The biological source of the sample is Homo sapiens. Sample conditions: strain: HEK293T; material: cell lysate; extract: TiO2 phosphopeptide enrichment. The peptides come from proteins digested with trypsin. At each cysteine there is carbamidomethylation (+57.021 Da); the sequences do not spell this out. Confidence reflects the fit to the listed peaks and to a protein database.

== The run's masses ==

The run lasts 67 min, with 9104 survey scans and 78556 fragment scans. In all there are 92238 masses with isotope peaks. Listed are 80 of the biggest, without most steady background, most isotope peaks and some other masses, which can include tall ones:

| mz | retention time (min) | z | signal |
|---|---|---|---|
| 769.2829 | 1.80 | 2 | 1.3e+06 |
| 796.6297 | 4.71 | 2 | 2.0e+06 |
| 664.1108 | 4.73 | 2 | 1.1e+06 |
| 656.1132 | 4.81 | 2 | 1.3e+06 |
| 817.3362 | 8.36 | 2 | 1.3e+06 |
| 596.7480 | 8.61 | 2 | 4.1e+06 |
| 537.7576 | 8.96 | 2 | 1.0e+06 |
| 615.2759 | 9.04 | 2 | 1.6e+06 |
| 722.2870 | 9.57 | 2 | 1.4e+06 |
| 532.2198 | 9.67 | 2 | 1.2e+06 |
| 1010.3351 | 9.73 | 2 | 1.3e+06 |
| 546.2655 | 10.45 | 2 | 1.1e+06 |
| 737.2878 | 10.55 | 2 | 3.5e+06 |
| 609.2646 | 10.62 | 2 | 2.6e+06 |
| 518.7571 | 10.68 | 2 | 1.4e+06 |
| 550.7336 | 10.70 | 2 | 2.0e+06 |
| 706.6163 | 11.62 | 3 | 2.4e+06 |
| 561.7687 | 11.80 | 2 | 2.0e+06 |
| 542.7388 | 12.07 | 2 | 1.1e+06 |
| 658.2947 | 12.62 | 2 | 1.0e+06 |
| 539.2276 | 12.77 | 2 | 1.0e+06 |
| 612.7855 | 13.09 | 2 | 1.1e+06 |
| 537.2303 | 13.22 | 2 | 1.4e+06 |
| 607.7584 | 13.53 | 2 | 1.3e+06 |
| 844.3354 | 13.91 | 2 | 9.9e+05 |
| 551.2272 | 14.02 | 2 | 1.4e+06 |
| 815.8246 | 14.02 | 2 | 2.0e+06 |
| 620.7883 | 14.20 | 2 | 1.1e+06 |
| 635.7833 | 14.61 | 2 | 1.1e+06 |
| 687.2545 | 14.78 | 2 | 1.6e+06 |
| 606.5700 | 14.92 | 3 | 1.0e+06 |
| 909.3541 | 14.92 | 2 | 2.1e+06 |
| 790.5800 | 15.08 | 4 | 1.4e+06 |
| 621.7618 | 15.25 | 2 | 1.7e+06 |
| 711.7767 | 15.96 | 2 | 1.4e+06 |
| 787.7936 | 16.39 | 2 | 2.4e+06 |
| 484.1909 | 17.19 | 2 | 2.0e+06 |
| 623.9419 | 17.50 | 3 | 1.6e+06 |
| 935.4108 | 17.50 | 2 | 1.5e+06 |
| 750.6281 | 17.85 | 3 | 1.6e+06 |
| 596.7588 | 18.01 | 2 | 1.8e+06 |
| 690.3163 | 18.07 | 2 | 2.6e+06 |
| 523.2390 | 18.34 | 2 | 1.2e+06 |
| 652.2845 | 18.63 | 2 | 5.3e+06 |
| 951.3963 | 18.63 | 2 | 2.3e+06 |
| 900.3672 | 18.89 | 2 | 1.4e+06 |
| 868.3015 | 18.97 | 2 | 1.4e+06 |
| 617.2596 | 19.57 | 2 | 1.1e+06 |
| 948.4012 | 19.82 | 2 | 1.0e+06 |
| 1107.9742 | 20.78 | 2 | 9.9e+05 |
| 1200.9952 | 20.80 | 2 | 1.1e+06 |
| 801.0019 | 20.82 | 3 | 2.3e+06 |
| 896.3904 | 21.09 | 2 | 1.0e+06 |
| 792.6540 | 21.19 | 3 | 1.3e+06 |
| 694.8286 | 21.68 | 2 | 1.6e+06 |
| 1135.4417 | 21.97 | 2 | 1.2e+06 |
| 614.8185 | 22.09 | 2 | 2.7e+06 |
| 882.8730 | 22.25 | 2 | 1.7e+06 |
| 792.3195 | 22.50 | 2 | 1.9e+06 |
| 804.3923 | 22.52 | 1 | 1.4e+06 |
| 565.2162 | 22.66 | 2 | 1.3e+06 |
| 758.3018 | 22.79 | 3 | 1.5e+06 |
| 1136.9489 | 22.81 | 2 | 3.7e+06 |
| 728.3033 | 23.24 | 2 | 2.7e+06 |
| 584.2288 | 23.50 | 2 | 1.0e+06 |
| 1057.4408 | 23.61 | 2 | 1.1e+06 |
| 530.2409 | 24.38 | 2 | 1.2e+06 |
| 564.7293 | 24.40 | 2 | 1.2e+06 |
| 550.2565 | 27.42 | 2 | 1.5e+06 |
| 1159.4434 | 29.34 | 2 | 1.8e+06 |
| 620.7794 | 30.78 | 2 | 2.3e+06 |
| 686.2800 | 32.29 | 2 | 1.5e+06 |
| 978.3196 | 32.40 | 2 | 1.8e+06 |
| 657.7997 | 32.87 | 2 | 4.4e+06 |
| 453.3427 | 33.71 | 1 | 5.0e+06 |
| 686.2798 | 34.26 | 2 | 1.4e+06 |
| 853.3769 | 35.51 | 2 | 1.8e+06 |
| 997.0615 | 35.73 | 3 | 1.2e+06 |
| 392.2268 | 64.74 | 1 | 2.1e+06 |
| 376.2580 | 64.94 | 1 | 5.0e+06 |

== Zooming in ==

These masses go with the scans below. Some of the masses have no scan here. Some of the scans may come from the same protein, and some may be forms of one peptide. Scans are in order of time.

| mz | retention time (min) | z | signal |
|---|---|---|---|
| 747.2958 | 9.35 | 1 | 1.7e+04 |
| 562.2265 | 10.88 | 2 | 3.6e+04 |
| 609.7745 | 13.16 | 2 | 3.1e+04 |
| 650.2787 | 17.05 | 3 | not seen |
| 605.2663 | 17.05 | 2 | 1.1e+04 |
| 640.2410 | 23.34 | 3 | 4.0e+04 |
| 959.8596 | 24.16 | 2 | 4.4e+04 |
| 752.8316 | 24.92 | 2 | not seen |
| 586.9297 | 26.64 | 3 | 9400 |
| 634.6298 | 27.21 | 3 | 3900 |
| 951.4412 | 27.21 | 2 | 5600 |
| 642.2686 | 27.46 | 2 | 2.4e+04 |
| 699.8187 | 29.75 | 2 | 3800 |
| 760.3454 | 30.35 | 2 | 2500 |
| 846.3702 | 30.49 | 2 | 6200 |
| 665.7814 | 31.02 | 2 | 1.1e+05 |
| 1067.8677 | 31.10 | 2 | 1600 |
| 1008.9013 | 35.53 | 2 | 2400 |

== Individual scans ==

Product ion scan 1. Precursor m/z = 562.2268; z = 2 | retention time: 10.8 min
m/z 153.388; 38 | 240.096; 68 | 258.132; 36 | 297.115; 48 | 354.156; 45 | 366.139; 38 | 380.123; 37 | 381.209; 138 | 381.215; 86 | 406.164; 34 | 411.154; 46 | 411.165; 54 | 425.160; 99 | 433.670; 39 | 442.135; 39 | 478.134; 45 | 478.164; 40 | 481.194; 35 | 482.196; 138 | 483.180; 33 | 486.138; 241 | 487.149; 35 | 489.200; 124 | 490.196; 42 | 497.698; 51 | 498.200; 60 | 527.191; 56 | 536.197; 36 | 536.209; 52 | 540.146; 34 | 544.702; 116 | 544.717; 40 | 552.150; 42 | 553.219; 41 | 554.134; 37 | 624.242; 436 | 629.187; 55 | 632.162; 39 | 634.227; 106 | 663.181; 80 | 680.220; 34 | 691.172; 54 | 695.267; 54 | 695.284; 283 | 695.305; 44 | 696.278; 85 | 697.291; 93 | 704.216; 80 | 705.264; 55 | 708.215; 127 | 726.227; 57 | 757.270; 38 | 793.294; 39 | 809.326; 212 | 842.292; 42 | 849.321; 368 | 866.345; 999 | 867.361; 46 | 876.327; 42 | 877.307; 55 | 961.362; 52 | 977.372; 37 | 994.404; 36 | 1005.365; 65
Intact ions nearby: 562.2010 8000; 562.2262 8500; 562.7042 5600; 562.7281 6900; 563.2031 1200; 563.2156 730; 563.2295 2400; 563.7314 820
Annotated peaks:
381.215,y3
624.242,y4
695.284,y5
809.326,y6
866.345,y7
433.670,y7^2+
994.404,y8
497.698,y8^2+
849.321,y7-NH3
425.160,y7-NH3^2+
977.372,y8-NH3
489.200,y8-NH3^2+
240.096,b2-H2O
297.115,b3-H2O
411.165,b4-H2O
482.196,b5-H2O
483.180,b5-NH3
726.227,b6-NH3
553.219,prec-H2O^2+
486.138,internal-GNAY[Phospho]
498.200,y8^2+ isotope
Proposed sequence: EQGNAY[Phospho]YAK
Confidence: fairly high
Close rivals: EQGNAYY[Phospho]AK (very low)
These differ only in where the modification sits.
Protein: DnaJ homolog subfamily C member 7 (DNAJC7, Q99615)

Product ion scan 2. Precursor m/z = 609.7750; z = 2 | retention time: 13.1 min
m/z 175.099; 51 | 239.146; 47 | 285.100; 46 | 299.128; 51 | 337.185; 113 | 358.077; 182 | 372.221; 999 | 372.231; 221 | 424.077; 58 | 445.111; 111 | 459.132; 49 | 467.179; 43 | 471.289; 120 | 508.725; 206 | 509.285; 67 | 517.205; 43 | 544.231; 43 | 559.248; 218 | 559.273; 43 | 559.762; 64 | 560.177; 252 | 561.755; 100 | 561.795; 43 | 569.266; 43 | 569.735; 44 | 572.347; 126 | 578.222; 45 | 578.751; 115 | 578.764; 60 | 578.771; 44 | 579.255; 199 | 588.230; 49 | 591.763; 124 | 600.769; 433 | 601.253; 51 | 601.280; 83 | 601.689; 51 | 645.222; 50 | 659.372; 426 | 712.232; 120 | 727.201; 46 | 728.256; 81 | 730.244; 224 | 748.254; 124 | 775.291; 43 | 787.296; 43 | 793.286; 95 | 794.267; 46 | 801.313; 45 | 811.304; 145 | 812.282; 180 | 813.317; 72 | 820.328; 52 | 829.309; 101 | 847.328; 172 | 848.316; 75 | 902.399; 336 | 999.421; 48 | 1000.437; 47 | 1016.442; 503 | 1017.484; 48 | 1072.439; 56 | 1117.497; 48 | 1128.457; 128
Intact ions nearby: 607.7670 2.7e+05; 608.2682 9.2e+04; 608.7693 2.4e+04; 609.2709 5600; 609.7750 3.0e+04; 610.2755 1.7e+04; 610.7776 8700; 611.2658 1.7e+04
Annotated peaks:
372.221,y3
471.289,y4
572.347,y5
659.372,y6
902.399,y7
1016.442,y8
508.725,y8^2+
1117.497,y9
559.248,y9^2+
560.177,b4
748.254,b6
847.328,b7
1072.439,b9
999.421,y8-NH3
730.244,b6-H2O
829.309,b7-H2O
600.769,prec-H2O^2+
601.253,prec-NH3^2+
358.077,internal-NY[Phospho]
445.111,internal-NY[Phospho]S
Proposed sequence: TTNY[Phospho]STVPQK
Confidence: high
Protein: Zinc finger CCCH domain-containing protein 14 (ZC3H14, Q6PJT7)

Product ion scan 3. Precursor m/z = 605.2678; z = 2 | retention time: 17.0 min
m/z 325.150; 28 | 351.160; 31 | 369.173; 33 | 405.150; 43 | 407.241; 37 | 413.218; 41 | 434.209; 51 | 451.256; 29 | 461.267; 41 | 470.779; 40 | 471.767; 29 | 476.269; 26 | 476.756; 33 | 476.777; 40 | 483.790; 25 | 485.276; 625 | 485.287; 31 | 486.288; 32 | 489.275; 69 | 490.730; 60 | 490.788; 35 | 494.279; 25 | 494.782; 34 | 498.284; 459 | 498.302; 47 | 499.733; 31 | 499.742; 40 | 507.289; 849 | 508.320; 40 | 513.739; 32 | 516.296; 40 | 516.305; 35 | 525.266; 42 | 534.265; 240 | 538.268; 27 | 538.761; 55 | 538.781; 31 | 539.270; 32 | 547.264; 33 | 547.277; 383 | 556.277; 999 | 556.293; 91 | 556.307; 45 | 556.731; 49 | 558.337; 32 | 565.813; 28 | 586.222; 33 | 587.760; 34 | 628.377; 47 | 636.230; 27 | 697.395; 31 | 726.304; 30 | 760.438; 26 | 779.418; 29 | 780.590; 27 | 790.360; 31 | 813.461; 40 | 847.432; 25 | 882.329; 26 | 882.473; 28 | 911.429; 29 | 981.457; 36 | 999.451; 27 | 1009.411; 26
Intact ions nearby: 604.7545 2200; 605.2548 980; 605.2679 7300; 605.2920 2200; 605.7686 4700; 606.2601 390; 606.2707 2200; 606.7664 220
Annotated peaks:
405.150,y6^2+
1009.411,y8
628.377,b6
911.429,y8-H3PO4
499.733,y9-H3PO4^2+
697.395,b7-H3PO4
556.277,prec-H3PO4^2+
Proposed sequence: LSSLRAS[Phospho]TS[Phospho]K
Confidence: medium
Close rivals: LSSLRAST[Phospho]S[Phospho]K (very low); LSSLRAS[Phospho]T[Phospho]SK (very low)
These differ only in where the modification sits.
Protein: Small ribosomal subunit protein eS6 (RPS6, P62753)

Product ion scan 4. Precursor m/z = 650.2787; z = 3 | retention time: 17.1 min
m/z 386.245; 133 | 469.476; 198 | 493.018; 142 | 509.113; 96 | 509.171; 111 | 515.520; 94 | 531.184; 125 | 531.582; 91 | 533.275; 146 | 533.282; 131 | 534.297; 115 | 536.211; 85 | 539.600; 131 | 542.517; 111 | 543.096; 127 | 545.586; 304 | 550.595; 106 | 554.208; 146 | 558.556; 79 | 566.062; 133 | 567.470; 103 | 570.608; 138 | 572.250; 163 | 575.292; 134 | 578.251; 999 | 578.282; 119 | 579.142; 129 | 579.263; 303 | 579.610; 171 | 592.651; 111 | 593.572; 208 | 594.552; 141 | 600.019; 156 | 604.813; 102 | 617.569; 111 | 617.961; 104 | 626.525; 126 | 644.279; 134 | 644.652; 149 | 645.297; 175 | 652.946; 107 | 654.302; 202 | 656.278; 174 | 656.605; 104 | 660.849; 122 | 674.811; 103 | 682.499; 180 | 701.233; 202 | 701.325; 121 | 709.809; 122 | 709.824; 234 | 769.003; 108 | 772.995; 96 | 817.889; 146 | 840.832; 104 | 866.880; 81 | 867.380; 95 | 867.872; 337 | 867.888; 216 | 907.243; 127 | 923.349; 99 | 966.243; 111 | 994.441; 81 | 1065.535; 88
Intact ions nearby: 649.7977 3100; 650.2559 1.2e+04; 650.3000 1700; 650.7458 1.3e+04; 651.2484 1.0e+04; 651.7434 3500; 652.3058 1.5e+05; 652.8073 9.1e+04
Annotated peaks:
1065.535,y10
533.275,y10^2+
709.824,y13^2+
866.880,y16^2+
578.251,y16^3+
531.184,b5
660.849,y13-H3PO4^2+
701.325,y13-NH3^2+
817.889,y16-H3PO4^2+
644.279,prec-H2O^3+
867.380,y16^2+ isotope
Proposed sequence: DTPGCATT[Phospho]PPHSQASSVR
Confidence: low
Close rivals: DTPGCAT[Phospho]TPPHSQASSVR (very low)
These differ only in where the modification sits.
Protein: TATA box-binding protein-associated factor RNA polymerase I subunit C (TAF1C, Q15572), if the peptide is right

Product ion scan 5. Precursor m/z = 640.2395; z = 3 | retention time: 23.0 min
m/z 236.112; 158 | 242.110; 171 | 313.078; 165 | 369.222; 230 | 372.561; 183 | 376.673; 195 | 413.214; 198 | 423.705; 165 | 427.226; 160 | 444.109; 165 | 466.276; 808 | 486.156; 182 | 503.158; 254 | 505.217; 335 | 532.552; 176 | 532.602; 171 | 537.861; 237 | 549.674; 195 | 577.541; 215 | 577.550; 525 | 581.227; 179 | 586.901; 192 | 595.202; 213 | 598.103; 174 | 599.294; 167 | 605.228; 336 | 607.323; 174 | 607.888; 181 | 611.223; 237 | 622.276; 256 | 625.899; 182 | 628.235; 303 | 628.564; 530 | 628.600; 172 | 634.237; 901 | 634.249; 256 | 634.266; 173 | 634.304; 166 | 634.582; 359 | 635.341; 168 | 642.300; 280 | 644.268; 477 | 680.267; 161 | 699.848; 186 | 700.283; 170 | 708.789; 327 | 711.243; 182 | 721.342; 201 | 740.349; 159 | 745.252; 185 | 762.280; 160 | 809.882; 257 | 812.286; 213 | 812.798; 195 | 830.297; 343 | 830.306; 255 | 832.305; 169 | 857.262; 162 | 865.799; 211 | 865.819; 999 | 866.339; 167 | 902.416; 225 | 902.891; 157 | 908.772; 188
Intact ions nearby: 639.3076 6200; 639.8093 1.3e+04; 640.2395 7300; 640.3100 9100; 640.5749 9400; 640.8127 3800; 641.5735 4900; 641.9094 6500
Annotated peaks:
369.222,y3
466.276,y4
505.217,y7^2+
644.268,y9^2+
708.789,y10^2+
830.297,y11^2+
865.819,y12^2+
577.550,y12^3+
503.158,b4
700.283,y10-NH3^2+
242.110,b3-H2O
634.237,prec-H2O^3+
Proposed sequence: STAY[Phospho]EDYYY[Phospho]HPPPR
Confidence: low
Close rivals: STAY[Phospho]EDYY[Phospho]YHPPPR (very low); STAY[Phospho]EDY[Phospho]YYHPPPR (very low)
These differ only in where the modification sits.
Protein: Heterogeneous nuclear ribonucleoprotein R (HNRNPR, O43390)

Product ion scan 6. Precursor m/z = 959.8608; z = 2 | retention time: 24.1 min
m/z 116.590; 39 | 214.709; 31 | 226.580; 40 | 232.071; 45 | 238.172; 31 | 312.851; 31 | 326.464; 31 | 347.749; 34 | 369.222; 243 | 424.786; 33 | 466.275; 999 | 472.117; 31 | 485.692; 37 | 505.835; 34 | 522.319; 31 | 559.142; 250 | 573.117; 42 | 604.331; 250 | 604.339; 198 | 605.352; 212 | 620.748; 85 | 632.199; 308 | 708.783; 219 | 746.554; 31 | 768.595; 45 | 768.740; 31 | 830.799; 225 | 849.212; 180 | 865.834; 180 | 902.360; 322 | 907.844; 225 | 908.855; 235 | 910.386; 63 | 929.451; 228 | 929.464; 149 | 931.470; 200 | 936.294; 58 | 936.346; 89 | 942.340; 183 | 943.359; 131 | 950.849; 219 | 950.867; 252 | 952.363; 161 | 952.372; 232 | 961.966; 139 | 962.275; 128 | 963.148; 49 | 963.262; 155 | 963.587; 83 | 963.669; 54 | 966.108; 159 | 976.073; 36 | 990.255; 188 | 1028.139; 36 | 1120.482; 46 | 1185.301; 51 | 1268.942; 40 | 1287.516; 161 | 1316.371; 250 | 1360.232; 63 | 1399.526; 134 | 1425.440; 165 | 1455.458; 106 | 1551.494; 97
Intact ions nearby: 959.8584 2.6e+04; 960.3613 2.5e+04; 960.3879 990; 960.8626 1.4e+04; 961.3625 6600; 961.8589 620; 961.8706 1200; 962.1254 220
Annotated peaks:
369.222,y3
466.275,y4
929.464,y7
1287.516,y9
708.783,y10^2+
865.834,y12^2+
632.199,b5
990.255,b7
1316.371,b9
1399.526,y10-NH3
907.844,y13-NH3^2+
950.849,prec-H2O^2+
559.142,internal-AY[Phospho]ED
Proposed sequence: STAY[Phospho]EDY[Phospho]YYHPPPR
Confidence: low
Close rivals: S[Phospho]TAYEDY[Phospho]YYHPPPR (very low); ST[Phospho]AYEDY[Phospho]YYHPPPR (very low)
These differ only in where the modification sits.
Protein: Heterogeneous nuclear ribonucleoprotein R (HNRNPR, O43390)

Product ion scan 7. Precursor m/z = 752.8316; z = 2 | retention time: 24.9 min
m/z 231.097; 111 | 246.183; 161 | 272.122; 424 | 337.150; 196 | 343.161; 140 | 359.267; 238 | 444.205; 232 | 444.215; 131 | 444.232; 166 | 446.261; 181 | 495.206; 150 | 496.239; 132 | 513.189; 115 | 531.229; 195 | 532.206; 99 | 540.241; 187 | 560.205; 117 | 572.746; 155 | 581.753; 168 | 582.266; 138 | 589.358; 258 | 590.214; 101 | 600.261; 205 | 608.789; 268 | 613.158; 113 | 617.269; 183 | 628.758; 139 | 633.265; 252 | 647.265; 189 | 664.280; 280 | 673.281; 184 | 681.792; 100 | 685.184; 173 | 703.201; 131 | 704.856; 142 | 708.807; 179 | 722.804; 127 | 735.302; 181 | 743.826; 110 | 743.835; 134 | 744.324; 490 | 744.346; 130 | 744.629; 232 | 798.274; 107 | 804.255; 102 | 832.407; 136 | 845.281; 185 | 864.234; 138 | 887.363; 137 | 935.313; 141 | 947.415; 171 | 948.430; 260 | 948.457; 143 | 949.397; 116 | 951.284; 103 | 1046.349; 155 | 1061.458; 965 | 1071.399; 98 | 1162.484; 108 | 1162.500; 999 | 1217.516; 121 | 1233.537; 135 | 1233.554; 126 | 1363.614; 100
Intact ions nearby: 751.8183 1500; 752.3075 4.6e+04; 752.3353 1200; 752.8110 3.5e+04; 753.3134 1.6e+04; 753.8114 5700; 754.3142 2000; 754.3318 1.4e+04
Annotated peaks:
246.183,y2
359.267,y3
589.358,y5
947.415,y7
1061.458,y8
531.229,y8^2+
1162.500,y9
581.753,y9^2+
1233.537,y10
617.269,y10^2+
681.792,y11^2+
272.122,b3
343.161,b4
444.205,b5
673.281,b7
572.746,y9-H2O^2+
708.807,y12-NH3^2+
540.241,b6-H2O
743.826,prec-H2O^2+
744.324,prec-NH3^2+
231.097,internal-ET
Proposed sequence: AAEATNDY[Phospho]ETLVK
Confidence: high
Protein: DNA excision repair protein ERCC-6-like (ERCC6L, Q2NKX8)

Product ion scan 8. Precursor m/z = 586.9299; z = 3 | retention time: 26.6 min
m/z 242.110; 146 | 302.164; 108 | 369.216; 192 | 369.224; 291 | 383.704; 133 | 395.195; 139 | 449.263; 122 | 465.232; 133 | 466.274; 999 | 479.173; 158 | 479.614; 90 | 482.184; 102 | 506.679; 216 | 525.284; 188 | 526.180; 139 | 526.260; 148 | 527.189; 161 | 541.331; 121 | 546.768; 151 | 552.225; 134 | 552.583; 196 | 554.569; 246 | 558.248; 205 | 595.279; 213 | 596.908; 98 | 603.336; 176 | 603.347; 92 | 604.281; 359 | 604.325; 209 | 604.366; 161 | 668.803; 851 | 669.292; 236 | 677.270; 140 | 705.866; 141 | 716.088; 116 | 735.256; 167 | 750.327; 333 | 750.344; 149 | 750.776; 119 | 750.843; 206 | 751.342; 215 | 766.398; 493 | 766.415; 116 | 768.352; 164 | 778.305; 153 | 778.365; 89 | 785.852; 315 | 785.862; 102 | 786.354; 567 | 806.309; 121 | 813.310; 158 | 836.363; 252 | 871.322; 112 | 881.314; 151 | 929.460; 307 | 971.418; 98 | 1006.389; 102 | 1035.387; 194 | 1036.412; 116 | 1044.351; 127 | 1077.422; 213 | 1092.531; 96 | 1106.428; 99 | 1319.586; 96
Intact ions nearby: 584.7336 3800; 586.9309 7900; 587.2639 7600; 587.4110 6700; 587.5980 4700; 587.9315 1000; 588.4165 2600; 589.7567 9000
Annotated peaks:
369.224,y3
466.274,y4
603.336,y5
766.398,y6
383.704,y6^2+
929.460,y7
465.232,y7^2+
1092.531,y8
546.768,y8^2+
604.281,y9^2+
668.803,y10^2+
750.327,y11^2+
785.852,y12^2+
836.363,y13^2+
552.225,b5
595.279,y9-H2O^2+
1319.586,y10-NH3
242.110,b3-H2O
479.173,internal-AYED
786.354,y12^2+ isotope
Proposed sequence: STAYEDYYYHPPPR
Confidence: high
Protein: Heterogeneous nuclear ribonucleoprotein R (HNRNPR, O43390)

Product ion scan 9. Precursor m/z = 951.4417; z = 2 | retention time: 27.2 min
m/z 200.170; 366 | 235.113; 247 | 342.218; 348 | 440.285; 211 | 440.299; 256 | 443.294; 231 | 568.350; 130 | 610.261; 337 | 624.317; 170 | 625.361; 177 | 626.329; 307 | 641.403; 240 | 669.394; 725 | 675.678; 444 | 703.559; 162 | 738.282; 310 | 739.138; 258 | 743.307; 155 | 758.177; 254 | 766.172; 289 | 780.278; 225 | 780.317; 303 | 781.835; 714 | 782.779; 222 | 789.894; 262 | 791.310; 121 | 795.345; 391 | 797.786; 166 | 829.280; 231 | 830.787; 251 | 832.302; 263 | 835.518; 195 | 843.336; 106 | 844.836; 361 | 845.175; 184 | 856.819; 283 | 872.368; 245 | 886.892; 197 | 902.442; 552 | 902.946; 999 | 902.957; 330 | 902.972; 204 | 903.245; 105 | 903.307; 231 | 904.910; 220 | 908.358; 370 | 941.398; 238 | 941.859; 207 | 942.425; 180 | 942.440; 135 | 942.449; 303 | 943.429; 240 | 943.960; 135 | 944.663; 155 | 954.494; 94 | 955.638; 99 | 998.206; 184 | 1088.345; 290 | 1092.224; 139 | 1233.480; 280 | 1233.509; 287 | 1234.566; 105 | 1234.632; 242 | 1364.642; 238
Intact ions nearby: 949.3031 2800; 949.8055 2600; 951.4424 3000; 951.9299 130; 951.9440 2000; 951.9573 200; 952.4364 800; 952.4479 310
Annotated peaks:
624.317,y5
791.310,y6
1233.480,y10
440.285,b4
568.350,b5
669.394,b6
1364.642,y12-H3PO4
902.442,prec-H3PO4^2+
942.440,prec-H2O^2+
902.946,prec-H3PO4^2+ isotope
Proposed sequence: NILVQTPESES[Phospho]PQSHR
Confidence: fairly high
Protein: E3 ubiquitin-protein ligase TRIM9 (TRIM9, Q9C026)

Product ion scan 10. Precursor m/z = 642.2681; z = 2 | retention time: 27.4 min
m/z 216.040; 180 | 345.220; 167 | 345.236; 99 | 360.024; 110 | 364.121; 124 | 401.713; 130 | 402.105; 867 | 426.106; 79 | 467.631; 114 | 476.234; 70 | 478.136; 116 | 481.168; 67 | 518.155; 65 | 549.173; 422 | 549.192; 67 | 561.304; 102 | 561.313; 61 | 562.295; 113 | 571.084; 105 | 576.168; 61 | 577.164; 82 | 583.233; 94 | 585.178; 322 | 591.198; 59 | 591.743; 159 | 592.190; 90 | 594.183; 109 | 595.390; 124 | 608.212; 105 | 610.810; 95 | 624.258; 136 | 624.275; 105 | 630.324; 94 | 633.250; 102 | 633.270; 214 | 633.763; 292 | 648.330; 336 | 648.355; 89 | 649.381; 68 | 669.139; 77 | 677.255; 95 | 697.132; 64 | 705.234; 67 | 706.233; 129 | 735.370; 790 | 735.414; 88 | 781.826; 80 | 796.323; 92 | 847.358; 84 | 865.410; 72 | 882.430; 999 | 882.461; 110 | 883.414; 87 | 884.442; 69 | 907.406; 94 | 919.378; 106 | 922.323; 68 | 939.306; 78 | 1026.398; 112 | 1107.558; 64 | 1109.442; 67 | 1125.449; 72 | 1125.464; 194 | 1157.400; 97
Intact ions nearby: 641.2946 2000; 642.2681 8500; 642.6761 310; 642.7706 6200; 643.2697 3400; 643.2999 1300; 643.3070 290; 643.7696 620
Annotated peaks:
345.220,y3
561.304,y5
648.330,y6
735.370,y7
882.430,y8
1125.464,y9
591.743,y10^2+
402.105,b3
549.173,b4
939.306,b8
630.324,y6-H2O
865.410,y8-NH3
583.233,y10-NH3^2+
705.234,b6-H2O
633.270,prec-H2O^2+
633.763,prec-NH3^2+
478.136,internal-Y[Phospho]FS
216.040,Imm-Y(ph)
Proposed sequence: TGY[Phospho]FSSTDLGR
Confidence: high
Protein: Activating signal cointegrator 1 complex subunit 3 (ASCC3, Q8N3C0)

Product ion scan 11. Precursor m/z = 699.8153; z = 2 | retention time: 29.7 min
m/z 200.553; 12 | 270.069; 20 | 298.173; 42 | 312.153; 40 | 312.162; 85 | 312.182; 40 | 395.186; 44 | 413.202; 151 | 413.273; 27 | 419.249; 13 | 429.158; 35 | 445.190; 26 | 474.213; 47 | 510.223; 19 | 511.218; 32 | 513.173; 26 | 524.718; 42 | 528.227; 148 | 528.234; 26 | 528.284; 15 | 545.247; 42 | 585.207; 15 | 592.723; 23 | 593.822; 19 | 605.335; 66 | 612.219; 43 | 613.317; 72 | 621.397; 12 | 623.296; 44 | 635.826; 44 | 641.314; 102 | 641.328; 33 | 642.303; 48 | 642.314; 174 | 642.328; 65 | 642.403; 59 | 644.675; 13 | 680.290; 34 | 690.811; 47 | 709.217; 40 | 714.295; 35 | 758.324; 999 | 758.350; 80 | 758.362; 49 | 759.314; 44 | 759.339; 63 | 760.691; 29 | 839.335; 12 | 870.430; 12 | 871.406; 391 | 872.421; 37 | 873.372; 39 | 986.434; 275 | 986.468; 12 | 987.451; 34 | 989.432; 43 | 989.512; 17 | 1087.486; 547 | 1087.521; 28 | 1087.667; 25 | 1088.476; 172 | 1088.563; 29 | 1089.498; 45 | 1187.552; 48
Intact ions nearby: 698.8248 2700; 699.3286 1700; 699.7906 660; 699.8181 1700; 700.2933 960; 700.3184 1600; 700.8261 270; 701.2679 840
Annotated peaks:
758.324,y6
871.406,y7
986.434,y8
1087.486,y9
642.303,y11^2+
312.153,b3
413.202,b4
528.227,b5
641.314,b6
395.186,b4-H2O
510.223,b5-H2O
623.296,b6-H2O
613.317,a6
690.811,prec-H2O^2+
513.173,internal-PY[Phospho]AT
Proposed sequence: DPVTDIPY[Phospho]ATAR
Confidence: fairly high
Protein: Vacuolar protein sorting-associated protein 72 homolog (VPS72, Q15906)

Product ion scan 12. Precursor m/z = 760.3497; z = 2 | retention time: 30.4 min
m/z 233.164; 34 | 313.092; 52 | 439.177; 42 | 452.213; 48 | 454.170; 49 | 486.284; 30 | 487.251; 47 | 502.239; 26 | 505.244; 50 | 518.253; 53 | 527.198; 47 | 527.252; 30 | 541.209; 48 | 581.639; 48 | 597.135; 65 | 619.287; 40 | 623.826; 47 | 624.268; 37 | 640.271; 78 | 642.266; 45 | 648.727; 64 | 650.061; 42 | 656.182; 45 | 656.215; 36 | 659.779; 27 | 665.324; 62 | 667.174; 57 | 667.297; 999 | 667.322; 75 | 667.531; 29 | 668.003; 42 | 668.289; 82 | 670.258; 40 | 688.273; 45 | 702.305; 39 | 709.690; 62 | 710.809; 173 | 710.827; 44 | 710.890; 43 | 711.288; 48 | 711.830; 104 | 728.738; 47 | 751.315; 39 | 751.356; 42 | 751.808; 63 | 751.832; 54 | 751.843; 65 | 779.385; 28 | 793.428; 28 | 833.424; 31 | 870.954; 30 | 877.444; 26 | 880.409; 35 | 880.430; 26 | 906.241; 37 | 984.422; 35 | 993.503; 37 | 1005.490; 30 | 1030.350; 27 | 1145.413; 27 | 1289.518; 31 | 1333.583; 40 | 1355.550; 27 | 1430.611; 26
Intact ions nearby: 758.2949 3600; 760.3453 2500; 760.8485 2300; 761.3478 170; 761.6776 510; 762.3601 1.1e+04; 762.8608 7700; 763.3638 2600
Annotated peaks:
518.253,y4
665.324,y5
880.409,y7
993.503,y8
1333.583,y10
667.297,y10^2+
710.809,y11^2+
527.198,b4
640.271,b5
702.305,y11-NH3^2+
984.422,b8-H2O
1355.550,b11-H2O
751.832,prec-NH3^2+
454.170,internal-PY[Phospho]L
Proposed sequence: VSPY[Phospho]LSQFQQDK
Confidence: high
Protein: Breast cancer type 2 susceptibility protein (BRCA2, P51587)

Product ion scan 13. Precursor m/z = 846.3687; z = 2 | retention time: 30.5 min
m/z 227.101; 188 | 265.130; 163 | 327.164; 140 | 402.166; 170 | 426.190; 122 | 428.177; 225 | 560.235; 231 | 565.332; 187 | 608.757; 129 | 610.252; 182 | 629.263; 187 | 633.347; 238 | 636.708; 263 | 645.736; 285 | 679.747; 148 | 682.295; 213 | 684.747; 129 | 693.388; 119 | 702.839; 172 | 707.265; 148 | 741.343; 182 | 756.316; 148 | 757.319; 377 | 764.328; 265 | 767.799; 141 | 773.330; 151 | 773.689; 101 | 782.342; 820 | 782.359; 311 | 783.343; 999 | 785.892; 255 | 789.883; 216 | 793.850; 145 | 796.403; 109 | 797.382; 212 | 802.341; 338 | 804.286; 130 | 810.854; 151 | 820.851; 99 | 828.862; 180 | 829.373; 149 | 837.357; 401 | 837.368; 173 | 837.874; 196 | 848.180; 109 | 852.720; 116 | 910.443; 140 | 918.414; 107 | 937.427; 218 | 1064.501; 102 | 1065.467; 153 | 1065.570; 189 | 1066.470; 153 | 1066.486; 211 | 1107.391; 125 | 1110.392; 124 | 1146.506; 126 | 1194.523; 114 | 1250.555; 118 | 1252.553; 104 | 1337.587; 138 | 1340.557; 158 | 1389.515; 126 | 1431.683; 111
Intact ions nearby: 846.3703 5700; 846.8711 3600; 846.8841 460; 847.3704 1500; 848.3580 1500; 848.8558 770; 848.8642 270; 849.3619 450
Annotated peaks:
565.332,y5
693.388,y6
1064.501,y8
1250.555,y10
1337.587,y11
782.342,y13^2+
810.854,y14^2+
756.316,b8
918.414,y7-H2O
773.330,y13-H2O^2+
802.341,y14-NH3^2+
610.252,b7-H2O
1110.392,b10-NH3
797.382,prec-H3PO4^2+
837.368,prec-H2O^2+
402.166,internal-SDAQ
837.874,prec-H2O^2+ isotope
Proposed sequence: AGPESDAQY[Phospho]QFTGIK
Confidence: high
Protein: ATP synthase F(0) complex subunit k, mitochondrial (ATP5MK, Q96IX5)

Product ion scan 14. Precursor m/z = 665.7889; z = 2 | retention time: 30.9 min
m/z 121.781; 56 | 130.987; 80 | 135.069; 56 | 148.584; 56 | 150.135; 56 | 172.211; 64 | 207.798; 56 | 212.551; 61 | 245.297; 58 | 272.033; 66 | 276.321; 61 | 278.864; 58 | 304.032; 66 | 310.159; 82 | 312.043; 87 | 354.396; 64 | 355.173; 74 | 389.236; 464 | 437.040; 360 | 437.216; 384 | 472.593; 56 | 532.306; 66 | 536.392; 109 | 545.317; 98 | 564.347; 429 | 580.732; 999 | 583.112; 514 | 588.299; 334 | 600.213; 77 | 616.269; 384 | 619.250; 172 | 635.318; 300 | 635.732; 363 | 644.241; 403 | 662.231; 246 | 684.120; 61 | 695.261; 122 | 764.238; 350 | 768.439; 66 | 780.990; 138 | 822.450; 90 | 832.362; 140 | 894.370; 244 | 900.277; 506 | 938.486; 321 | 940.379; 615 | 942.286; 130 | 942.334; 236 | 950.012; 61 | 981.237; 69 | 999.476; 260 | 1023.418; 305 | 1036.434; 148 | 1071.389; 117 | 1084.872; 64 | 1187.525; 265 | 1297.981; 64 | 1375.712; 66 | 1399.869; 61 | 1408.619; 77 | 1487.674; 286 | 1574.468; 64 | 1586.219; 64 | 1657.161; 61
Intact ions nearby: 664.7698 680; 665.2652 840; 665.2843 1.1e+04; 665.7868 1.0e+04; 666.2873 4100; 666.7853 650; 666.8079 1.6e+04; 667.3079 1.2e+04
Annotated peaks:
389.236,y3
894.370,y6
1023.418,y7
580.732,y8^2+
437.216,b4
942.334,b7
1071.389,b8
662.231,b5-H2O
Proposed sequence: GIHEY[Phospho]DFEIK
Confidence: high
Protein: Guanine nucleotide-binding protein subunit alpha-13 (GNA13, Q14344)

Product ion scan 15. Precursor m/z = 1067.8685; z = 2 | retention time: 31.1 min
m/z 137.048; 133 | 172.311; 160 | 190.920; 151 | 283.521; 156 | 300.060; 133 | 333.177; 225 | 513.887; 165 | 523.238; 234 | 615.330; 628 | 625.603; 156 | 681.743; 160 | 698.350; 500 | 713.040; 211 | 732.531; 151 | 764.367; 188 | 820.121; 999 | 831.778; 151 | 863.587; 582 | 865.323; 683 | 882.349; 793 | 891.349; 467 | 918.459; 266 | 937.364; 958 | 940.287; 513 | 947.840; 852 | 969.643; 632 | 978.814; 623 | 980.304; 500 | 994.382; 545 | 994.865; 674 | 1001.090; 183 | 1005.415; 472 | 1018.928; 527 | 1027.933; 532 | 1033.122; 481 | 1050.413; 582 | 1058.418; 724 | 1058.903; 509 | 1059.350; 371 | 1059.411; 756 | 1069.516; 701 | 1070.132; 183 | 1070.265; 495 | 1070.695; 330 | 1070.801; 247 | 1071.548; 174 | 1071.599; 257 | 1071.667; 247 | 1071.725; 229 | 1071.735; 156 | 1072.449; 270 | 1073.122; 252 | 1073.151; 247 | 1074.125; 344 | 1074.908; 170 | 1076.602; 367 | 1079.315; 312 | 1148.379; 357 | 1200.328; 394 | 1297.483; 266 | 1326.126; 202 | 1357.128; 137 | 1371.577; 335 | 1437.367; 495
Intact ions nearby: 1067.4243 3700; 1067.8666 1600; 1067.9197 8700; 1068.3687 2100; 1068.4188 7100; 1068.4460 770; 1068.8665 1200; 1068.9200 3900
Annotated peaks:
698.350,y6
523.238,y9^2+
1437.367,b10
1059.350,prec-NH3^2+
Proposed sequence: NQDY[Phospho]Y[Phospho]DMESMVHADTR
Confidence: low
Close rivals: NQDYY[Phospho]DMES[Phospho]MVHADTR (very low); NQDY[Phospho]YDMES[Phospho]MVHADTR (very low)
These differ only in where the modification sits.
Protein: a variant or close relative of Zinc finger CCCH domain-containing protein 14 (ZC3H14, Q6PJT7), if the peptide is right

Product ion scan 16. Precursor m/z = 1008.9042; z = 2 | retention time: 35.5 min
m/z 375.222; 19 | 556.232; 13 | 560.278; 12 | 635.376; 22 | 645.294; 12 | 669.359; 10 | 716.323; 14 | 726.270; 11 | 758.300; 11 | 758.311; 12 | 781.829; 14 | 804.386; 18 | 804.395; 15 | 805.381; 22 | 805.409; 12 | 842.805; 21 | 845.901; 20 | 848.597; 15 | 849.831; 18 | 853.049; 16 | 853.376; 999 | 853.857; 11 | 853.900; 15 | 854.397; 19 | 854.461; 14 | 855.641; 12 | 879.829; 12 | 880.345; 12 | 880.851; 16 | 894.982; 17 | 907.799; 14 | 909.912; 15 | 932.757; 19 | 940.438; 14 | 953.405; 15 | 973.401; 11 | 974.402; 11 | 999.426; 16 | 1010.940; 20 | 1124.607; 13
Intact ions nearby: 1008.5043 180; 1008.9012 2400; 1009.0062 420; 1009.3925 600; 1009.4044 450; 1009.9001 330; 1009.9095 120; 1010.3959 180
Annotated peaks: no ion series assigned
Proposed sequence: unknown

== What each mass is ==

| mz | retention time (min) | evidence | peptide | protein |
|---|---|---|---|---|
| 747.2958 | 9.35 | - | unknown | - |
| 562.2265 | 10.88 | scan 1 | EQGNAY[Phospho]YAK (site uncertain) | DNAJC7 |
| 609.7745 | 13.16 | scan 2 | TTNY[Phospho]STVPQK | ZC3H14 |
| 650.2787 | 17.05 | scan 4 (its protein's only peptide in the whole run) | DTPGCATT[Phospho]PPHSQASSVR (only a guess) | TAF1C, if the peptide is right (rests on one peptide) |
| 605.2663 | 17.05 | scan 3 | LSSLRAS[Phospho]TS[Phospho]K (site uncertain) | RPS6 |
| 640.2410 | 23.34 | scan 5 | STAY[Phospho]EDYYY[Phospho]HPPPR (site uncertain) | HNRNPR |
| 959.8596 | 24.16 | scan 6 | STAY[Phospho]EDY[Phospho]YYHPPPR (site uncertain) | HNRNPR |
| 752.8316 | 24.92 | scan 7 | AAEATNDY[Phospho]ETLVK | ERCC6L |
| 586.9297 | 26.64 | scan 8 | STAYEDYYYHPPPR | HNRNPR |
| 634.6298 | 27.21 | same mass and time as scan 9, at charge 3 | NILVQTPESES[Phospho]PQSHR | TRIM9 |
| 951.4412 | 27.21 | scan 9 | NILVQTPESES[Phospho]PQSHR | TRIM9 |
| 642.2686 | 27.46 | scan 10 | TGY[Phospho]FSSTDLGR | ASCC3 |
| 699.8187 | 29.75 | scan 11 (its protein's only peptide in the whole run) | DPVTDIPY[Phospho]ATAR | VPS72 (rests on one peptide) |
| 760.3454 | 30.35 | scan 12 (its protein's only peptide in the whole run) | VSPY[Phospho]LSQFQQDK | BRCA2 (rests on one peptide) |
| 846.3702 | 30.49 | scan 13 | AGPESDAQY[Phospho]QFTGIK | ATP5MK |
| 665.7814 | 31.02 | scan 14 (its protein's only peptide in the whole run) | GIHEY[Phospho]DFEIK | GNA13 (rests on one peptide) |
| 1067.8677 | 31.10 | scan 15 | NQDY[Phospho]Y[Phospho]DMESMVHADTR (only a guess) | a variant or close relative of ZC3H14, if the peptide is right |
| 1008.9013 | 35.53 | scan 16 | unknown | - |